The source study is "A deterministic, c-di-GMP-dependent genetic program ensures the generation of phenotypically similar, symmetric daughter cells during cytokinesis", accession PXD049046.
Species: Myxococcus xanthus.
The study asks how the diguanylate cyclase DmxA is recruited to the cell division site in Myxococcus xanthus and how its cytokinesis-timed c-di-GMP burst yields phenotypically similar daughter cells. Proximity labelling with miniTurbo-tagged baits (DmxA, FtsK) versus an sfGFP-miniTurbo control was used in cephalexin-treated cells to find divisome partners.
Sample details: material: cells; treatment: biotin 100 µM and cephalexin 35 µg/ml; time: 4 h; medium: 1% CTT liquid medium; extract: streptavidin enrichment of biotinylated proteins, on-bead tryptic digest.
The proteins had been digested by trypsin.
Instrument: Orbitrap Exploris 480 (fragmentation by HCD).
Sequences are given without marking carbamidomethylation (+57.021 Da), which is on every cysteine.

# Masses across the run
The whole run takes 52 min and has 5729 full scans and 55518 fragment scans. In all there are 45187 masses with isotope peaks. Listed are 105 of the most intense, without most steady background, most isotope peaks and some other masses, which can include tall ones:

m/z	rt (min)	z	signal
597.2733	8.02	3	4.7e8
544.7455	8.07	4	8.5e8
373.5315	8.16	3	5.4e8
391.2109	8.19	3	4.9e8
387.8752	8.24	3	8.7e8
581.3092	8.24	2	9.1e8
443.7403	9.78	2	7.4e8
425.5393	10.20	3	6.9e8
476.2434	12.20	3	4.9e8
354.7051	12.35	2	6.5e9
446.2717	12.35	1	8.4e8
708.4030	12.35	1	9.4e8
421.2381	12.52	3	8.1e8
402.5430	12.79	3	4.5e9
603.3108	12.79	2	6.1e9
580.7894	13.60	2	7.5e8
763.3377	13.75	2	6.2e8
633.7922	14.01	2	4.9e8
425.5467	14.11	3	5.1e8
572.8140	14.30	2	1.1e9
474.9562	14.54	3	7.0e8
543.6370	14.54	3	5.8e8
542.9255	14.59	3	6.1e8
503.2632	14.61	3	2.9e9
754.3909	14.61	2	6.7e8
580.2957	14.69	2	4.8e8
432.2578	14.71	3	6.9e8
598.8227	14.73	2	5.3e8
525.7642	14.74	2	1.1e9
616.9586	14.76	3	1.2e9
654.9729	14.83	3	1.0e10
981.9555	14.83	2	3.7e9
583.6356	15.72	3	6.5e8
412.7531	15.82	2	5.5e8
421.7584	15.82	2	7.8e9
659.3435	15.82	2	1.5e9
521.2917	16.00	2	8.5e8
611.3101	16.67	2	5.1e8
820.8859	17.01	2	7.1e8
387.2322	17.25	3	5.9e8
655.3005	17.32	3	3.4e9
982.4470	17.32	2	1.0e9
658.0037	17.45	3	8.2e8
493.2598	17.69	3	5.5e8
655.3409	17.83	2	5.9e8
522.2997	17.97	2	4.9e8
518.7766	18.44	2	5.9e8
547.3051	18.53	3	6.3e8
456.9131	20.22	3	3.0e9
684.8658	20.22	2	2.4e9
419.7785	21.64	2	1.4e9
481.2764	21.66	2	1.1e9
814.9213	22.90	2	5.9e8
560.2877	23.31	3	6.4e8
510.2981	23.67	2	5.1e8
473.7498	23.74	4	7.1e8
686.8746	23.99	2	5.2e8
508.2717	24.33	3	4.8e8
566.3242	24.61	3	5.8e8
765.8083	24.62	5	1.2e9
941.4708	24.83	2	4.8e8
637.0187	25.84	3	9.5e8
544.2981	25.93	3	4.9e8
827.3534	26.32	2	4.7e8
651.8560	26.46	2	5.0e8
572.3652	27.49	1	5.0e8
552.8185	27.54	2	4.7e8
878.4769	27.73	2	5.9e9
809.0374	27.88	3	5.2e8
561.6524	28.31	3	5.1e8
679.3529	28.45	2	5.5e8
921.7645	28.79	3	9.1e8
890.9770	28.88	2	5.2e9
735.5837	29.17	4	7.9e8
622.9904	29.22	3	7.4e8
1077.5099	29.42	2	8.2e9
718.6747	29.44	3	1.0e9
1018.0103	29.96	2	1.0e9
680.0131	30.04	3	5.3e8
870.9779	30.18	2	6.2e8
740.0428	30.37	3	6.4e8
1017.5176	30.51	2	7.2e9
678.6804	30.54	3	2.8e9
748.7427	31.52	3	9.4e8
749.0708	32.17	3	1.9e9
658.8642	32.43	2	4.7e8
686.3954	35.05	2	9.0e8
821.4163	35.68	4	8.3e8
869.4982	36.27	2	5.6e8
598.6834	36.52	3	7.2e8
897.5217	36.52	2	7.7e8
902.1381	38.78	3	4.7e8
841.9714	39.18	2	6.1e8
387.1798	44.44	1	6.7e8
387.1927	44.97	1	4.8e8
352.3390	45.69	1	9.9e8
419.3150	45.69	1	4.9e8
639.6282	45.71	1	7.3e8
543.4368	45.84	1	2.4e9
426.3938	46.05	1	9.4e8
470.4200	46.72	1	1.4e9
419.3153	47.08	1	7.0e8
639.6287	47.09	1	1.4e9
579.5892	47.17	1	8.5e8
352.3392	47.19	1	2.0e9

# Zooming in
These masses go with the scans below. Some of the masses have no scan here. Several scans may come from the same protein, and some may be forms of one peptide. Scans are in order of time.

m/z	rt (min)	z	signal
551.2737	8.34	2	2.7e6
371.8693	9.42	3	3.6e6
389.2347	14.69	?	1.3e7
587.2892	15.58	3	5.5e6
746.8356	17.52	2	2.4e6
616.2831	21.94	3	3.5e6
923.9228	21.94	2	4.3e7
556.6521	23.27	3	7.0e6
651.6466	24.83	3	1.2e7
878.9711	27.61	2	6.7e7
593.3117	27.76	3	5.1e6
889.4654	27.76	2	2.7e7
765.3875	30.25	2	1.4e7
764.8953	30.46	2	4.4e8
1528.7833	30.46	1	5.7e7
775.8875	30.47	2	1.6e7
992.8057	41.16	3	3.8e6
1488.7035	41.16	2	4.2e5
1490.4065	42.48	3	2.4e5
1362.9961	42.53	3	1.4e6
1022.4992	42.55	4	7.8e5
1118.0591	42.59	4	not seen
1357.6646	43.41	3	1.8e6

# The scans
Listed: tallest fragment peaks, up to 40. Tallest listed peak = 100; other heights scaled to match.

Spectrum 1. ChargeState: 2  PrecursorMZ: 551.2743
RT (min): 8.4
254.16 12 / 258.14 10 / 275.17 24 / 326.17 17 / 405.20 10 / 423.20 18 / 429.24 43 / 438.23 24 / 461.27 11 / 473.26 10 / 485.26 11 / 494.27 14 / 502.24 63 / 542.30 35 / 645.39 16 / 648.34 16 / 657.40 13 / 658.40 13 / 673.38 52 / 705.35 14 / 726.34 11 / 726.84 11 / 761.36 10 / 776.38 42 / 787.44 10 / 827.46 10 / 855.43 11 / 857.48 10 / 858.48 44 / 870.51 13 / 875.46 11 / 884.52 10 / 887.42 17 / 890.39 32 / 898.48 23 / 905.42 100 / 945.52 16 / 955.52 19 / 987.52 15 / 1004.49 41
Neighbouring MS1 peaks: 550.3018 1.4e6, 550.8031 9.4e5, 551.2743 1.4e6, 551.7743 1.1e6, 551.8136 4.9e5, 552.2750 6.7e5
Proposed peptides:
* PVEAEDGGTVK, 99%
Assignments:
ion	m/z
y9	905.42
y8	776.38
y10	1004.49
y9-18	887.42
b3	326.17
y7	705.35
y5	461.27
internal GTV	258.14

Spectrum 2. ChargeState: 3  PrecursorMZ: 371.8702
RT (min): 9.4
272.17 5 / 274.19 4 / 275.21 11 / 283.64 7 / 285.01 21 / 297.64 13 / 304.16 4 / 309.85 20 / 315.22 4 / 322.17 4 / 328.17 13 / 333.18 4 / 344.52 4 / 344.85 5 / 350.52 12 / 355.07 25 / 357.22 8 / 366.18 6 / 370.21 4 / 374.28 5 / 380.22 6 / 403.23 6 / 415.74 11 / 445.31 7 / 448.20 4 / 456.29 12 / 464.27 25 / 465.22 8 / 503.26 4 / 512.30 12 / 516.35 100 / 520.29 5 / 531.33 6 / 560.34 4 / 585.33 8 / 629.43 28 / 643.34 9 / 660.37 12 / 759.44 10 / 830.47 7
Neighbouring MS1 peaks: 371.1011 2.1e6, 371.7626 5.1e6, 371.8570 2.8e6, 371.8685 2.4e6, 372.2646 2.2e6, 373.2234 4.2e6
Proposed peptides:
* ADPAVEKVER, 90%
Assignments:
ion	m/z
y8(2+)	464.27
y8(3+)	309.85
y5	660.37
y7(2+)	415.74
y6	759.44
y5-17	643.34
y7	830.47
y6(2+)	380.22
y4	531.33
y3	403.23
y2	304.16
y5-17(2+)	322.17
Looks chimeric with: IIAAVKK/2 at m/z 371.76, with y2 275.21, y3 374.28, y4 445.31, y5 516.35, y6 629.43

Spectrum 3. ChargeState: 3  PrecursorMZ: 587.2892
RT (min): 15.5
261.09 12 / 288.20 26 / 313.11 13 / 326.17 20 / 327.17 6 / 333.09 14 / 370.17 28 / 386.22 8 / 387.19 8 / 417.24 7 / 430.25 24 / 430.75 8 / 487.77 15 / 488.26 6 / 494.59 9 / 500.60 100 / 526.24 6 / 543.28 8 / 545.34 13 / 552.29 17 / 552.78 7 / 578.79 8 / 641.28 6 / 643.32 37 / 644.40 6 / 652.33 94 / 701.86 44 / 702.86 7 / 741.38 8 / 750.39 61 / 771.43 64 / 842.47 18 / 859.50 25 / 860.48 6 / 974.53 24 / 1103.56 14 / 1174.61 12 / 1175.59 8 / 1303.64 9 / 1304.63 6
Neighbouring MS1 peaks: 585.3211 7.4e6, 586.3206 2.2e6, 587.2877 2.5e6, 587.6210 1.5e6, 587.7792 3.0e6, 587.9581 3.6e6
Proposed peptides:
* EMPVEAEDGGTVKEIR, 99%
Assignments:
ion	m/z
y14(3+)	500.60
y12(2+)	652.33
y14(2+)	750.39
y13(2+)	701.86
y12-18(2+)	643.32
y2	288.20
y8	859.50
y9	974.53
y8(2+)	430.25
internal PVE	326.17
y8-17	842.47
y10(2+)	552.29
y9(2+)	487.77
y10	1103.56
y4	545.34
y11	1174.61
b2	261.09
y12	1303.64
y10-18(2+)	543.28
y11-18(2+)	578.79
y14-18(2+)	741.38
y3	417.24
y5	644.40
internal PVEAED	641.28

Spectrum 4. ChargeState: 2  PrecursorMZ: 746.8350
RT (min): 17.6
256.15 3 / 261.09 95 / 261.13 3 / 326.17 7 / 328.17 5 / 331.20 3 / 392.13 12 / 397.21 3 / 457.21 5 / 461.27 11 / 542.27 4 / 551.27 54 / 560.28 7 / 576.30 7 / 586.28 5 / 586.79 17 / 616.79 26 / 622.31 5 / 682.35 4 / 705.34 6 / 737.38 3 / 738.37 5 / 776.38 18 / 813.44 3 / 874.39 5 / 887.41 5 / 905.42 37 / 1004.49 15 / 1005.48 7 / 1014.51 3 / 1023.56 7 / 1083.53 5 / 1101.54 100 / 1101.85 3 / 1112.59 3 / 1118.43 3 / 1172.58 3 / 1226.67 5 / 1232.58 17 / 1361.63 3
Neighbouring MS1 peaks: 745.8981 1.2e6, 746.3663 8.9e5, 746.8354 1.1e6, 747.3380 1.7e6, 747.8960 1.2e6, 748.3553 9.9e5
Compared with scan 1, the neutral mass is about 391.12 Da heavier. Recurring here: that scan's y5, y7, y8, y9 and y10.
Proposed peptides:
* MEMPVEAEDGGTVK, 99%
Assignments:
ion	m/z
y11	1101.54
b2	261.09
y11(2+)	551.27
y9	905.42
y12(2+)	616.79
y8	776.38
y12	1232.58
y10	1004.49
b3	392.13
y5	461.27
y6	576.30
internal PVE	326.17
y7	705.34
internal MPV	328.17
y11-18	1083.53
y9-18	887.41
internal EMPV	457.21
y11-18(2+)	542.27
y13	1361.63
internal PVEA	397.21

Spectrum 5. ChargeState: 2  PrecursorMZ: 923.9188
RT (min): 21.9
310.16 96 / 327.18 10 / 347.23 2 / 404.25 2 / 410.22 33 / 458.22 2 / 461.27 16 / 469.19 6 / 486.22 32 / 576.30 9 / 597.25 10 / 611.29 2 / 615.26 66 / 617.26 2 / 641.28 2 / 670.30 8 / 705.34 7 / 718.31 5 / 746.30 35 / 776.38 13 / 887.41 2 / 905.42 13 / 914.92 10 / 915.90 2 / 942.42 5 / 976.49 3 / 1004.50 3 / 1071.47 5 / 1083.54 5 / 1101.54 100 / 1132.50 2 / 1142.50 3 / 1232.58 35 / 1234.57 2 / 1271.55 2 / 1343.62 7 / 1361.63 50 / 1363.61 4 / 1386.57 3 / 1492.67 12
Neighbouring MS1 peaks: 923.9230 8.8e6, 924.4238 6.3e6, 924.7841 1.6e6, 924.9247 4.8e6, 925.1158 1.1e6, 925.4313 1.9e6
Compared with scan 4, this peptide measures about 354.17 Da heavier. Recurring here: that scan's y6, y7, y8, y9, y10, y11, y12 and y13. Shifted by that mass: scan 4's b2 to 615.26 (b3 here), b3 to 746.30 (b4 here).
Proposed peptides:
* K[Biotin]MEMPVEAEDGGTVK, 90%
Assignments:
ion	m/z
y11	1101.54
b3	615.26
y13	1361.63
b4	746.30
y12	1232.58
b2	486.22
y5	461.27
y8	776.38
y9	905.42
y14	1492.67
parent-18(2+)	914.92
a1	327.18
b3-18	597.25
y6	576.30
y13-18	1343.62
y7	705.34
b2-17	469.19
b6	942.42
a4	718.31
y11-18	1083.54
b7	1071.47
y10	1004.50
b10	1386.57
b8	1142.50
y3	347.23
b9	1271.55
y4	404.25
a2	458.22
y9-18	887.41
internal PVEAED	641.28

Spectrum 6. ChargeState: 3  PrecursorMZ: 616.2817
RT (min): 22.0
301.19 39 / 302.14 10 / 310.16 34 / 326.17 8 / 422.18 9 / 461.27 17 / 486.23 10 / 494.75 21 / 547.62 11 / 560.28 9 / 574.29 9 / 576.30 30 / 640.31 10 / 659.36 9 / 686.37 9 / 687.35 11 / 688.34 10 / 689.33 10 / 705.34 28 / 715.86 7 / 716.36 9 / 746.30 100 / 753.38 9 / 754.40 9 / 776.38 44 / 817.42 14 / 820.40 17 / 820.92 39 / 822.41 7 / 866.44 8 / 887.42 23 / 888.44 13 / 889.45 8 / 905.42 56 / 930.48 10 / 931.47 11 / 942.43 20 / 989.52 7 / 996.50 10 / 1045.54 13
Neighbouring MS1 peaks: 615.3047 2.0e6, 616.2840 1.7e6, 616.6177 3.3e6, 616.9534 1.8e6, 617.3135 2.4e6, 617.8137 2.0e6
The same neutral mass as scan 5, in a different charge state and at about the same time. Recurring here: that scan's b2, b4, b6, y5, y6, y7, y8 and y9.
Proposed peptides:
* K[Biotin]MEMPVEAEDGGTVK, 90%
Assignments:
ion	m/z
b4	746.30
y9	905.42
y8	776.38
y6	576.30
y7	705.34
y9-18	887.42
b6	942.43
y5	461.27
b2	486.23
b5(2+)	422.18
internal PVE	326.17

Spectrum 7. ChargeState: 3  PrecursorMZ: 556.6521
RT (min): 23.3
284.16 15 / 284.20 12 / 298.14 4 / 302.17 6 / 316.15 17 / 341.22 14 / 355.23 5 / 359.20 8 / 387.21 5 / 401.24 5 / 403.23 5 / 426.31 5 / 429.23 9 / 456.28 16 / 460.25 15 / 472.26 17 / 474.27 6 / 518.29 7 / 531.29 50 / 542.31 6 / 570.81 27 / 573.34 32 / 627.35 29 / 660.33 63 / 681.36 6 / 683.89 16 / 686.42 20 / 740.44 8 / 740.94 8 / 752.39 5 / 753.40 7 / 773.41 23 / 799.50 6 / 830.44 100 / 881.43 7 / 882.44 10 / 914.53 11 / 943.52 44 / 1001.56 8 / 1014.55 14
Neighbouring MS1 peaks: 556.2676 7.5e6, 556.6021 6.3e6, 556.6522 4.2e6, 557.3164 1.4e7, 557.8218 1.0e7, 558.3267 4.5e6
Proposed peptides:
* STLLIGGDARPELVAR, 90%
Assignments:
ion	m/z
y12(2+)	627.35
y11(2+)	570.81
y13(2+)	683.89
y8(2+)	456.28
b3-18	284.16
y14(2+) 13C	740.94
y14(2+)	740.44
b3	302.17
Looks chimeric with: VALGLEGALDR/2 at m/z 557.32, with b3 284.20, b4 341.22, y3 403.23, y4 474.27, y5 531.29, y6 660.33, y7 773.41, y8 830.44, y9 943.52, y10 1014.55

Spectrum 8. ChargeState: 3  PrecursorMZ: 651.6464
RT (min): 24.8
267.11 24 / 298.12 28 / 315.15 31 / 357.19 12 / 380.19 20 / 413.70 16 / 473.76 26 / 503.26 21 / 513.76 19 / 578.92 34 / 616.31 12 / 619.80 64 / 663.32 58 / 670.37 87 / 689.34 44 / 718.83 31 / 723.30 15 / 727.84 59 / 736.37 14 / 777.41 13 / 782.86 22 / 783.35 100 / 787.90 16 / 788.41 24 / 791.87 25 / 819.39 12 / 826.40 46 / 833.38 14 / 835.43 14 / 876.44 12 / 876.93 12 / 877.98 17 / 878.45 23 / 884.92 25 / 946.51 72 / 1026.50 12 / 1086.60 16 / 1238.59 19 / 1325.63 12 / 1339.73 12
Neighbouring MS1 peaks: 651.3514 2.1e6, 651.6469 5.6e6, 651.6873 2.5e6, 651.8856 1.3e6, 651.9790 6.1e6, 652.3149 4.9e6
Proposed peptides:
* ALWQESPDSLHWEQAR, 99%
Assignments:
ion	m/z
y13-17(2+)	783.35
y10(2+)	619.80
y12(2+)	727.84
y11(2+)	663.32
y6	826.40
y5	689.34
y12-18(2+)	718.83
internal WQ	315.15
y13(2+)	791.87
y13-18(2+)	782.86
y4	503.26
y10	1238.59
y8(2+)	513.76
y6(2+)	413.70
y3-17	357.19
y11	1325.63
y8	1026.50

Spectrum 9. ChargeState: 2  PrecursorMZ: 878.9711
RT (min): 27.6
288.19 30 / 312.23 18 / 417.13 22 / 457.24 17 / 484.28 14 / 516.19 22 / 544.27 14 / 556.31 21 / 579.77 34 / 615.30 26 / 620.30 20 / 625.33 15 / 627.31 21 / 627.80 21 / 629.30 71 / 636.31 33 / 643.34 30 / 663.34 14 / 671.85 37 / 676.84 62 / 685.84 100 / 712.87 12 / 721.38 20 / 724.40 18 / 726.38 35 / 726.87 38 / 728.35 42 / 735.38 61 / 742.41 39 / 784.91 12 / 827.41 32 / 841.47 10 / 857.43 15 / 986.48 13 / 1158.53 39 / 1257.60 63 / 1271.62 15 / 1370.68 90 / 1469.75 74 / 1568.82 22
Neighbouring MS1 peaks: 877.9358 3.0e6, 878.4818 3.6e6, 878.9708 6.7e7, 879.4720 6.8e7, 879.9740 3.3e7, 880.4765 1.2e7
Proposed peptides:
* VKEAQSVN[Deamidated]EGDVLVVLG, 99%
Assignments:
ion	m/z
b13(2+)	685.84
b13	1370.68
b14	1469.75
b12	1257.60
b13-18(2+)	676.84
b14(2+)	735.38
b7	742.41
b11	1158.53
b14-18(2+) 13C	726.87
b14-18(2+)	726.38
b11(2+)	579.77
b6	643.34
y3	288.19
b15	1568.82
internal N[Deamidated]EGD	417.13
b5	556.31
b12-18(2+)	620.30
internal VLV	312.23
b7-18	724.40
internal KEAQ	457.24
b8	857.43
b6-18	625.33
b9	986.48
b15(2+)	784.91

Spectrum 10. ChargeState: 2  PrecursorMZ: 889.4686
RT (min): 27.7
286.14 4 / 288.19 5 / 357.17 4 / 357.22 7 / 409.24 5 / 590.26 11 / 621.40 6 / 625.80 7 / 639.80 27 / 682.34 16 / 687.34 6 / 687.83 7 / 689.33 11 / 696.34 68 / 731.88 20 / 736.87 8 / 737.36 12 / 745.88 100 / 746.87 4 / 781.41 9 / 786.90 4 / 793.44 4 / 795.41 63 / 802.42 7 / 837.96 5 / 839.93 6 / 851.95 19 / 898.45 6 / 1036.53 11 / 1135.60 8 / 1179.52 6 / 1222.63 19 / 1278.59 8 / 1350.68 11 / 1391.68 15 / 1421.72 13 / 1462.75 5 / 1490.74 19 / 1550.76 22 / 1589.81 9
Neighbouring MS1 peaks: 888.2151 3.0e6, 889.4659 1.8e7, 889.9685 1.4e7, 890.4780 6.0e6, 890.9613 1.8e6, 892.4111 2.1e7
Relative to scan 9, this peptide measures about 21.00 Da heavier. Recurring here: that scan's y3. Moved by the same mass, divided by the ion's charge: that scan's b11 to 1179.52, b11(2+) to 590.26, b12 to 1278.59, b13 to 1391.68, b13(2+) to 696.34.
Proposed peptides:
* VKEAQSVNEGDVLVVLG + a sodium ion in place of a proton (+21.982 Da) (site open), 90%
Assignments:
ion	m/z
b14(2+)	745.88
b13(2+)	696.34
b15(2+)	795.41
b12(2+)	639.80
y15	1550.76
b14	1490.74
b16(2+)	851.95
y12	1222.63
b13	1391.68
y14	1421.72
b14-17(2+)	737.36
y13	1350.68
b11(2+)	590.26
y10	1036.53
b15	1589.81
y11	1135.60
b14-18(2+)	736.87
b12	1278.59
b13-17(2+)	687.83
y16(2+)	839.93
b11	1179.52
b13-18(2+)	687.34
y3	288.19
a14	1462.75
b15-17(2+)	786.90
y8	793.44

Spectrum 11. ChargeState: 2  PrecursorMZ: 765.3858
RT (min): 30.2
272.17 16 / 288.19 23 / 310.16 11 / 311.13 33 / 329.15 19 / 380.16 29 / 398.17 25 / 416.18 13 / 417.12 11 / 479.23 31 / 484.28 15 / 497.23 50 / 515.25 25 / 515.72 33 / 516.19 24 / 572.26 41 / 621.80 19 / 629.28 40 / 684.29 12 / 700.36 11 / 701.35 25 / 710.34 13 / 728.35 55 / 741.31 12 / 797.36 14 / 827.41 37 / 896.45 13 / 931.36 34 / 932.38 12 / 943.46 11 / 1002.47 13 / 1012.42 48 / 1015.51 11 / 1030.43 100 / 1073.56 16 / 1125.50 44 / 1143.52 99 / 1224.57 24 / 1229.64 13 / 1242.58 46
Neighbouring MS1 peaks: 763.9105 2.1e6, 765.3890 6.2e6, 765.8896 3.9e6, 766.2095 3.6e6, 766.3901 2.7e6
Relative to scan 9, this peptide measures about 227.17 Da lighter. Recurring here: that scan's y3. Moved by the same mass: that scan's b5 to 329.15 (b3 here), b6 to 416.18 (b4 here), b7 to 515.25 (b5 here), b11 to 931.36 (b9 here), b12 to 1030.43 (b10 here).
Proposed peptides:
* EAQSVN[Deamidated]EGDVLVVLG, 90%
Assignments:
ion	m/z
b10	1030.43
b11	1143.52
b5-18	497.23
b10-18	1012.42
b12	1242.58
b11-18	1125.50
b9	931.36
b3-18	311.13
b4-18	398.17
b5	515.25
b12-18	1224.57
y3	288.19
b3	329.15
b4	416.18
b7-18	741.31
internal N[Deamidated]EGD	417.12

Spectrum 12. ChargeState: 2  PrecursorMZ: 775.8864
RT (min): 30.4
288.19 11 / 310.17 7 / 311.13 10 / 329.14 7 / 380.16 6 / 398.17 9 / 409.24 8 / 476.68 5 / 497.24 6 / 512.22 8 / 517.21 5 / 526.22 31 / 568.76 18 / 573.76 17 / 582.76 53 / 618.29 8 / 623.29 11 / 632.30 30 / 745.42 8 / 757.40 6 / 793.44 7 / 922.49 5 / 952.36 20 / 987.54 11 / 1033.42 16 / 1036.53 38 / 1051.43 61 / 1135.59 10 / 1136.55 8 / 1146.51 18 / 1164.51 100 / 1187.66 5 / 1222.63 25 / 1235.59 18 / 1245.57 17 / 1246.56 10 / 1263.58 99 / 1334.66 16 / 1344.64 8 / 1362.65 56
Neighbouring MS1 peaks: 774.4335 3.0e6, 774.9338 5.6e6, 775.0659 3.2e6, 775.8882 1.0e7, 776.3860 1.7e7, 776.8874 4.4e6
Compared with scan 10, this peptide measures about 227.16 Da lighter. Shared peaks include that scan's y3, y8, y10, y11 and y12. Shifted by that mass: that scan's b11 to 952.36 (b9 here), b12 to 1051.43 (b10 here), b13 to 1164.51 (b11 here), b14 to 1263.58 (b12 here), b15 to 1362.65 (b13 here).
Proposed peptides:
* EAQSVNEGDVLVVLG with a sodium ion in place of a proton (+21.982 Da); the site is not settled, 90%
Assignments:
ion	m/z
b11	1164.51
b12	1263.58
b10	1051.43
b13	1362.65
y10	1036.53
y12	1222.63
b9	952.36
a12	1235.59
b11-18	1146.51
b12-18	1245.57
b10-18	1033.42
a13	1334.66
y3	288.19
b12-17	1246.56
y11	1135.59
b3-18	311.13
b4-18	398.17
b13-18	1344.64
y8	793.44
b3	329.14
b5-18	497.24
y9	922.49

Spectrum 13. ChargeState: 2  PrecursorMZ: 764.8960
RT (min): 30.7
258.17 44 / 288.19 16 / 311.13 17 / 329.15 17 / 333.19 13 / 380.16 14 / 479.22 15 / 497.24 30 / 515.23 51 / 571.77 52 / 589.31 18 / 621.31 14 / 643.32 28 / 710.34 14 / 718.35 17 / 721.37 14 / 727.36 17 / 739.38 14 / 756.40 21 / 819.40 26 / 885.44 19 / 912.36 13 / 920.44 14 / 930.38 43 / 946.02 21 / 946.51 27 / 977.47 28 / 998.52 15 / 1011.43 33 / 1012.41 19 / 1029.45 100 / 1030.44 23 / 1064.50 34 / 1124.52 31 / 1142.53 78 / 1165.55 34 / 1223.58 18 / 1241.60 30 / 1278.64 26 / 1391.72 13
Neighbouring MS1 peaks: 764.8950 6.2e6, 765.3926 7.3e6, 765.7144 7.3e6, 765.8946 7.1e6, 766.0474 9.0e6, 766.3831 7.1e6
Compared with scan 11, this peptide measures about 0.98 Da lighter. Shared peaks include scan 11's b3 and y3. Shifted by that mass: that scan's b9 to 930.38, b10 to 1029.45, b11 to 1142.53, b12 to 1241.60.
Proposed peptides:
* EAQSVNEGDVLVVLG, 90%
Assignments:
ion	m/z
b10	1029.45
b11	1142.53
b9	930.38
b10-18	1011.43
b11-18	1124.52
b5-18	497.24
b12	1241.60
b12-18	1223.58
b3	329.15
b3-18	311.13
y3	288.19

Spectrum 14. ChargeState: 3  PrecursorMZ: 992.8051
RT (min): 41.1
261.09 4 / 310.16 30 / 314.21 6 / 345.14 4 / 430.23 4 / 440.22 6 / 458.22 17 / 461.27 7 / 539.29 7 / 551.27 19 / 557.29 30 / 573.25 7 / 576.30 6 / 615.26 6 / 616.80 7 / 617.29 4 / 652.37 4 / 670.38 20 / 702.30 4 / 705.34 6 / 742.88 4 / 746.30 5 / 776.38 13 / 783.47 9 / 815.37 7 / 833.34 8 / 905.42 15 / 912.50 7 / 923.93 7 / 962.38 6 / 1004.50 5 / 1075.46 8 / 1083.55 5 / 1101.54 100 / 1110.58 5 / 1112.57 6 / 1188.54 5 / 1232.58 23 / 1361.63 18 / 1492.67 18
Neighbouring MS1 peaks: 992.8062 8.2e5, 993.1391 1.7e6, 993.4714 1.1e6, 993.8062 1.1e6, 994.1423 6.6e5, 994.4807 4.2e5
Relative to scan 6, this peptide measures about 1129.57 Da heavier. Shared peaks include that scan's y5, y6, y7, y8 and y9.
Proposed peptides:
* AGDTLVILESMK[Biotin]MEMPVEAEDGGTVK, 90%
Assignments:
ion	m/z
y11	1101.54
b6	557.29
y12	1232.58
b7	670.38
y11(2+)	551.27
y13	1361.63
y14	1492.67
b5	458.22
y9	905.42
y8	776.38
b8	783.47
y12(2+)	616.80
internal SMK[Biotin]	573.25
b6-18	539.29
y5	461.27
b9	912.50
y15(2+)	923.93
y7	705.34
b5-18	440.22
y6	576.30
internal TLV	314.21
internal K[Biotin]ME	615.26
b11-18	1112.57
y11-18	1083.55
y10	1004.50
internal MK[Biotin]ME	746.30
internal ME	261.09
b7-18	652.37
b4	345.14
b12(2+)	742.88
internal ESMK[Biotin]	702.30

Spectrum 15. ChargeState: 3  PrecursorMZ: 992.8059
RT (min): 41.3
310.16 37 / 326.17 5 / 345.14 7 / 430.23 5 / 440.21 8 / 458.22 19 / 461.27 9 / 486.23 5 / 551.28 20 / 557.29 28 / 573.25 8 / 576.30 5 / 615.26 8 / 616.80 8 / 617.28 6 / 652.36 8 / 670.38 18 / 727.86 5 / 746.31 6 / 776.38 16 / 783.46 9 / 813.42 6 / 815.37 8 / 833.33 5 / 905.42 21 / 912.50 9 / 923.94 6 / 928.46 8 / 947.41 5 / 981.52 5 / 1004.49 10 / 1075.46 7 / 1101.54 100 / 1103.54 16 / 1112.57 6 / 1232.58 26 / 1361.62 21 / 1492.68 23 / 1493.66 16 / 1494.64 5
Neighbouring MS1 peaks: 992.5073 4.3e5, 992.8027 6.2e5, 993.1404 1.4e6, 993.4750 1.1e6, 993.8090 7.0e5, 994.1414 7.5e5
The same precursor as scan 14 and at about the same time. The peaks in common include that scan's y10, y11, y11(2+), y12, y12(2+), y13, y14 and y15(2+).
Proposed peptides:
* AGDTLVILESMK[Biotin]MEMPVEAEDGGTVK, 90%
Assignments:
ion	m/z
y11	1101.54
b6	557.29
y12	1232.58
y14	1492.68
y9	905.42
y13	1361.62
y11(2+)	551.28
b5	458.22
b7	670.38
y8	776.38
y10	1004.49
b9	912.50
y5	461.27
b8	783.46
internal K[Biotin]ME	615.26
internal SMK[Biotin]	573.25
b5-18	440.21
b7-18	652.36
y12(2+)	616.80
b4	345.14
b11-18	1112.57
y15(2+)	923.94
y6	576.30
b10-18	981.52
internal PVE	326.17
a5	430.23

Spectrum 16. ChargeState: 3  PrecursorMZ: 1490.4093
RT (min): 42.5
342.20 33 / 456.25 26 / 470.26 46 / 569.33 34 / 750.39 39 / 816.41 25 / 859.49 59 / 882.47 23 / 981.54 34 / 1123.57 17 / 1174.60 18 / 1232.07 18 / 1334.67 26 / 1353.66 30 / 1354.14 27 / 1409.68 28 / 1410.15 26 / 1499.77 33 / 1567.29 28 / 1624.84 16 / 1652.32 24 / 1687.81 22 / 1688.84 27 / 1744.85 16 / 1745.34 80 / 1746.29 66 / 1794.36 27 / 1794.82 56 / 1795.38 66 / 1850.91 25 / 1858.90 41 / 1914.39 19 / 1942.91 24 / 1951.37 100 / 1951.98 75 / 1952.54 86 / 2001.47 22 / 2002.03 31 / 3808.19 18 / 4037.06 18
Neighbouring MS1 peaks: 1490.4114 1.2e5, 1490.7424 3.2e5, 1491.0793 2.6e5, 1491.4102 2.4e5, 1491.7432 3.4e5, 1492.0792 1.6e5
Proposed peptides:
* IEVQVGQQVNAGDTLVILESMK[Biotin]MEMPVEAEDGGTVKEIR, 25%
Assignments:
ion	m/z
y8	859.49
b4	470.26
y14(2+)	750.39
b9	981.54
b5	569.33
b3	342.20
y14	1499.77
y23(2+)	1409.68
y31(2+)	1794.36
internal EVQV	456.25
y28(2+)	1652.32
b8	882.47
y29(2+)	1687.81
y11	1174.60
y20(2+)	1232.07
y30(2+)	1744.85

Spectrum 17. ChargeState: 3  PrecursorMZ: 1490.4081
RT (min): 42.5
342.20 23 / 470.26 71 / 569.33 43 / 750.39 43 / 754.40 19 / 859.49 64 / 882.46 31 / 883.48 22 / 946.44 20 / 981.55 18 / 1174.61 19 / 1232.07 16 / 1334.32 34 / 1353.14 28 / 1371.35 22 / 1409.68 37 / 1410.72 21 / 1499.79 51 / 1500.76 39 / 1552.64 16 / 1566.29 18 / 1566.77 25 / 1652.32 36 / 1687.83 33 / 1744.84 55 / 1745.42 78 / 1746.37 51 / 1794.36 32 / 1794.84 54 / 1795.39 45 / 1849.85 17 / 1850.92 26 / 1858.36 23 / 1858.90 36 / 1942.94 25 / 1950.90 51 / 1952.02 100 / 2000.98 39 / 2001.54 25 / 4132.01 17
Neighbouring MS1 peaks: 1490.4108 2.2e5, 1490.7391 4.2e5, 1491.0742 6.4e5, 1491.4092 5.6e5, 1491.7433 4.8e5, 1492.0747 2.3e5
Proposed peptides:
* IEVQVGQQVNAGDTLVILESMK[Biotin]MEMPVEAEDGGTVKEIR, 25%
Assignments:
ion	m/z
b4	470.26
y8	859.49
y30(2+)	1744.84
y14	1499.79
b5	569.33
y14(2+)	750.39
y23(2+)	1409.68
y28(2+)	1652.32
y29(2+)	1687.83
y31(2+)	1794.36
b8	882.46
y22(2+)	1353.14
b3	342.20
b7	754.40
y11	1174.61
y26(2+)	1566.29
b9	981.55
y20(2+)	1232.07

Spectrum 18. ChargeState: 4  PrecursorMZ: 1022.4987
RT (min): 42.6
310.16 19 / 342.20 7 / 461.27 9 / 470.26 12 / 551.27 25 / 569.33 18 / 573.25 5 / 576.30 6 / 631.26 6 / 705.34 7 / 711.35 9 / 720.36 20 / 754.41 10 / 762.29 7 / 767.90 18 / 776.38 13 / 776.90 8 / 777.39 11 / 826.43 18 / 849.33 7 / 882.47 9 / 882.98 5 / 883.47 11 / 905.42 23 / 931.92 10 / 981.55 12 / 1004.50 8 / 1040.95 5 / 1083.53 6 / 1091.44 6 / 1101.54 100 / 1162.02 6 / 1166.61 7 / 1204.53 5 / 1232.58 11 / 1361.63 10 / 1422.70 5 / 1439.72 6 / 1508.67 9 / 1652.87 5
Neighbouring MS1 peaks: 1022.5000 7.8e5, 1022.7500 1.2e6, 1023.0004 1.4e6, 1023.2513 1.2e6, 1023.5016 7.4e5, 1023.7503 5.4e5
Relative to scan 15, this peptide measures about 1110.57 Da heavier. Recurring here: scan 15's y6, y8, y9, y10, y11, y11(2+), y12 and y13.
Proposed peptides:
* IEVQVGQQVNAGDTLVILESMK[Biotin]M[Oxidation]EMPVEAEDGGTVK, 85%
Assignments:
ion	m/z
y11	1101.54
y11(2+)	551.27
y9	905.42
b5	569.33
y8	776.38
b4	470.26
y12	1232.58
b7	754.41
y15(2+)	931.92
y13	1361.63
b8	882.47
y14	1508.67
y5	461.27
y10	1004.50
y7	705.34
b3	342.20
b11	1166.61
internal MK[Biotin]M[Oxidation]E	762.29
y11-18	1083.53
internal K[Biotin]M[Oxidation]E	631.26
b14	1439.72
y6	576.30
y19(2+)	1162.02
y17(2+)	1040.95
internal SMK[Biotin]	573.25
b14-17	1422.70

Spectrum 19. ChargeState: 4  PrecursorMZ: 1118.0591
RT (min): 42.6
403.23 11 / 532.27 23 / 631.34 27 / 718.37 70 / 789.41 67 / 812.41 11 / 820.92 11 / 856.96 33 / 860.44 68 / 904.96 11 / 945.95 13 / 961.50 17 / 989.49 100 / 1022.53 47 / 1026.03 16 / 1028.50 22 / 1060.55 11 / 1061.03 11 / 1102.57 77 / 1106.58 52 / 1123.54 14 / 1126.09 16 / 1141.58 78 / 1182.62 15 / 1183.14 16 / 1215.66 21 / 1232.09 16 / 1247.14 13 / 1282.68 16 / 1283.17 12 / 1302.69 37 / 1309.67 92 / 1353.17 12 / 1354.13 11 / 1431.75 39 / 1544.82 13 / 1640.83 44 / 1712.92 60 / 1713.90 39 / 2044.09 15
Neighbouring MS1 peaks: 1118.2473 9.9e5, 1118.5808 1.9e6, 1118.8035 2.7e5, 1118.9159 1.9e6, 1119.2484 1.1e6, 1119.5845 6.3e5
Proposed peptides: not identified

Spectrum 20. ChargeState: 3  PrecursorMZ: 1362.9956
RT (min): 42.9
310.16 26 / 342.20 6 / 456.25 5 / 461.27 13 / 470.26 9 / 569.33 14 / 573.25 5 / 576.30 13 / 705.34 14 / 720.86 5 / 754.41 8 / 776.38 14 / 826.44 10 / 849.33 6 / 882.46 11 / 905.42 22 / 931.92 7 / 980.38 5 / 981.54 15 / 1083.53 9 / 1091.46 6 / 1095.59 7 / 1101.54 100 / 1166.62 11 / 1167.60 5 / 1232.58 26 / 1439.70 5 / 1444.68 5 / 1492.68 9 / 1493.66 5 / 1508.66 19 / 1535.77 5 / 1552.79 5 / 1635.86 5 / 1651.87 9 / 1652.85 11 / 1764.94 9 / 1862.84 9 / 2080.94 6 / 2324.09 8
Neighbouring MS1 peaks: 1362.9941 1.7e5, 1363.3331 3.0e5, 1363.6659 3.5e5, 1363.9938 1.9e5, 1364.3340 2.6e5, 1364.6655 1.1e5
Same neutral mass as scan 18, in a different charge state and at about the same time. Shared peaks include that scan's y6, y7, y8, y9, y11, y12, y14 and y15(2+).
Proposed peptides:
* IEVQVGQQVNAGDTLVILESMK[Biotin]M[Oxidation]EMPVEAEDGGTVK, 85%
Assignments:
ion	m/z
y11	1101.54
y12	1232.58
y9	905.42
y14	1508.66
b9	981.54
b5	569.33
y8	776.38
y7	705.34
y5	461.27
y6	576.30
b8	882.46
b11	1166.62
b17	1764.94
y15	1862.84
y11-18	1083.53
b4	470.26
b16	1651.87
b7	754.41
b10	1095.59
y15(2+)	931.92
b3	342.20
y17	2080.94
b15	1552.79
internal SMK[Biotin]	573.25
internal EVQV	456.25
b15-17	1535.77
b14	1439.70

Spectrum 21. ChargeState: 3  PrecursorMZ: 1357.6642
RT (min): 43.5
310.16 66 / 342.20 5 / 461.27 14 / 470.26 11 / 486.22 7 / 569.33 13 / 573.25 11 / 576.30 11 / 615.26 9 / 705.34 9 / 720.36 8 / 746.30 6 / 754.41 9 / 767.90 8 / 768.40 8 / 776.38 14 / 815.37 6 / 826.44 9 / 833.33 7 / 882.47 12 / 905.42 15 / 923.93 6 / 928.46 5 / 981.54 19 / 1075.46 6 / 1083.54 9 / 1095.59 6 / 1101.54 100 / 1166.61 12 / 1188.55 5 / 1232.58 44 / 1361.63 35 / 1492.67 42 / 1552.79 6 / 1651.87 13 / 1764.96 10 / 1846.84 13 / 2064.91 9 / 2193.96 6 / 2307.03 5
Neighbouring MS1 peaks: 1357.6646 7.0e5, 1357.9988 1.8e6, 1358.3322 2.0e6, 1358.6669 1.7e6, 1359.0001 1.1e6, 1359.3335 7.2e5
Relative to scan 20, the neutral mass is about 15.99 Da lighter. The peaks in common include that scan's b17, y5, y6, y7, y8, y9, y11 and y12. Moved by the same mass, divided by the ion's charge: scan 20's y14 to 1492.67, y15 to 1846.84, y15(2+) to 923.93, y17 to 2064.91.
Proposed peptides:
* IEVQVGQQVNAGDTLVILESMK[Biotin]MEMPVEAEDGGTVK, 90%
Assignments:
ion	m/z
y11	1101.54
y12	1232.58
y14	1492.67
y13	1361.63
b9	981.54
y9	905.42
y8	776.38
y5	461.27
y15	1846.84
b16	1651.87
b5	569.33
b8	882.47
b11	1166.61
b4	470.26
y6	576.30
internal SMK[Biotin]	573.25
b17	1764.96
b7	754.41
y17	2064.91
y11-18	1083.54
y7	705.34
internal K[Biotin]ME	615.26
internal MK[Biotin]	486.22
y15(2+)	923.93
b10	1095.59
y18	2193.96
internal MK[Biotin]ME	746.30
b15	1552.79
b3	342.20
y19	2307.03

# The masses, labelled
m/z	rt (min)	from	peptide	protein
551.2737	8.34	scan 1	PVEAEDGGTVK	Acetyl-CoA carboxylase biotin carboxyl carrier protein subunit (Q1A7N3)
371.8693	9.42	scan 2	ADPAVEKVER	DUF1444 domain-containing protein (Q1CWR2)
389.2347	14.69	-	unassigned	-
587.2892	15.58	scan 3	EMPVEAEDGGTVKEIR	Acetyl-CoA carboxylase biotin carboxyl carrier protein subunit (Q1A7N3)
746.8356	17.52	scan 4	MEMPVEAEDGGTVK	Acetyl-CoA carboxylase biotin carboxyl carrier protein subunit (Q1A7N3)
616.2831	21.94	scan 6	K[Biotin]MEMPVEAEDGGTVK	Acetyl-CoA carboxylase biotin carboxyl carrier protein subunit (Q1A7N3)
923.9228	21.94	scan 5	K[Biotin]MEMPVEAEDGGTVK	Acetyl-CoA carboxylase biotin carboxyl carrier protein subunit (Q1A7N3)
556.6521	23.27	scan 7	STLLIGGDARPELVAR	DUF1444 domain-containing protein (Q1CWR2)
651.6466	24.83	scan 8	ALWQESPDSLHWEQAR	DUF1444 domain-containing protein (Q1CWR2)
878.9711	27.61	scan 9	VKEAQSVN[Deamidated]EGDVLVVLG	Acetyl-CoA carboxylase biotin carboxyl carrier protein subunit (Q1A7N3)
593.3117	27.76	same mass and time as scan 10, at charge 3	VKEAQSVNEGDVLVVLG with a sodium ion in place of a proton (+21.982 Da); the site is not settled	Acetyl-CoA carboxylase biotin carboxyl carrier protein subunit (Q1A7N3)
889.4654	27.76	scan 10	VKEAQSVNEGDVLVVLG plus a sodium ion in place of a proton (+21.982 Da), site not determined	Acetyl-CoA carboxylase biotin carboxyl carrier protein subunit (Q1A7N3)
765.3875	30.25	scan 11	EAQSVN[Deamidated]EGDVLVVLG	Acetyl-CoA carboxylase biotin carboxyl carrier protein subunit (Q1A7N3)
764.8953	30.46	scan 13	EAQSVNEGDVLVVLG	Acetyl-CoA carboxylase biotin carboxyl carrier protein subunit (Q1A7N3)
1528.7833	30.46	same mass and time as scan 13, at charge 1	EAQSVNEGDVLVVLG	Acetyl-CoA carboxylase biotin carboxyl carrier protein subunit (Q1A7N3)
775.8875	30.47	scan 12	EAQSVNEGDVLVVLG with a sodium ion in place of a proton (+21.982 Da); the site is not settled	Acetyl-CoA carboxylase biotin carboxyl carrier protein subunit (Q1A7N3)
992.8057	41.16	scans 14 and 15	AGDTLVILESMK[Biotin]MEMPVEAEDGGTVK	Acetyl-CoA carboxylase biotin carboxyl carrier protein subunit (Q1A7N3)
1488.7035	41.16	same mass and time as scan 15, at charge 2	AGDTLVILESMK[Biotin]MEMPVEAEDGGTVK	Acetyl-CoA carboxylase biotin carboxyl carrier protein subunit (Q1A7N3)
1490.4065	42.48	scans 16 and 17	IEVQVGQQVNAGDTLVILESMK[Biotin]MEMPVEAEDGGTVKEIR (only a guess)	Acetyl-CoA carboxylase biotin carboxyl carrier protein subunit (Q1A7N3), if the peptide is right
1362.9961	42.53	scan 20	IEVQVGQQVNAGDTLVILESMK[Biotin]M[Oxidation]EMPVEAEDGGTVK	Acetyl-CoA carboxylase biotin carboxyl carrier protein subunit (Q1A7N3)
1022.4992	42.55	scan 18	IEVQVGQQVNAGDTLVILESMK[Biotin]M[Oxidation]EMPVEAEDGGTVK	Acetyl-CoA carboxylase biotin carboxyl carrier protein subunit (Q1A7N3)
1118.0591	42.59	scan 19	unassigned	-
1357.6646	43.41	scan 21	IEVQVGQQVNAGDTLVILESMK[Biotin]MEMPVEAEDGGTVK	Acetyl-CoA carboxylase biotin carboxyl carrier protein subunit (Q1A7N3)

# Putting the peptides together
- Scans 1, 3, 4, 5, 6, 9, 10, 11, 12, 13, 14, 15, 18, 20 and 21: 8 peptides of Acetyl-CoA carboxylase biotin carboxyl carrier protein subunit (BHS09_27985, Q1A7N3). These scans cover residues 15-70 of its 70 residues. Scans 16 and 17 may belong here too.
- Scans 2, 7 and 8: 3 peptides of DUF1444 domain-containing protein (MXAN_7048, Q1CWR2). These scans cover residues 66-75, 120-135 and 265-280 of its 455 residues.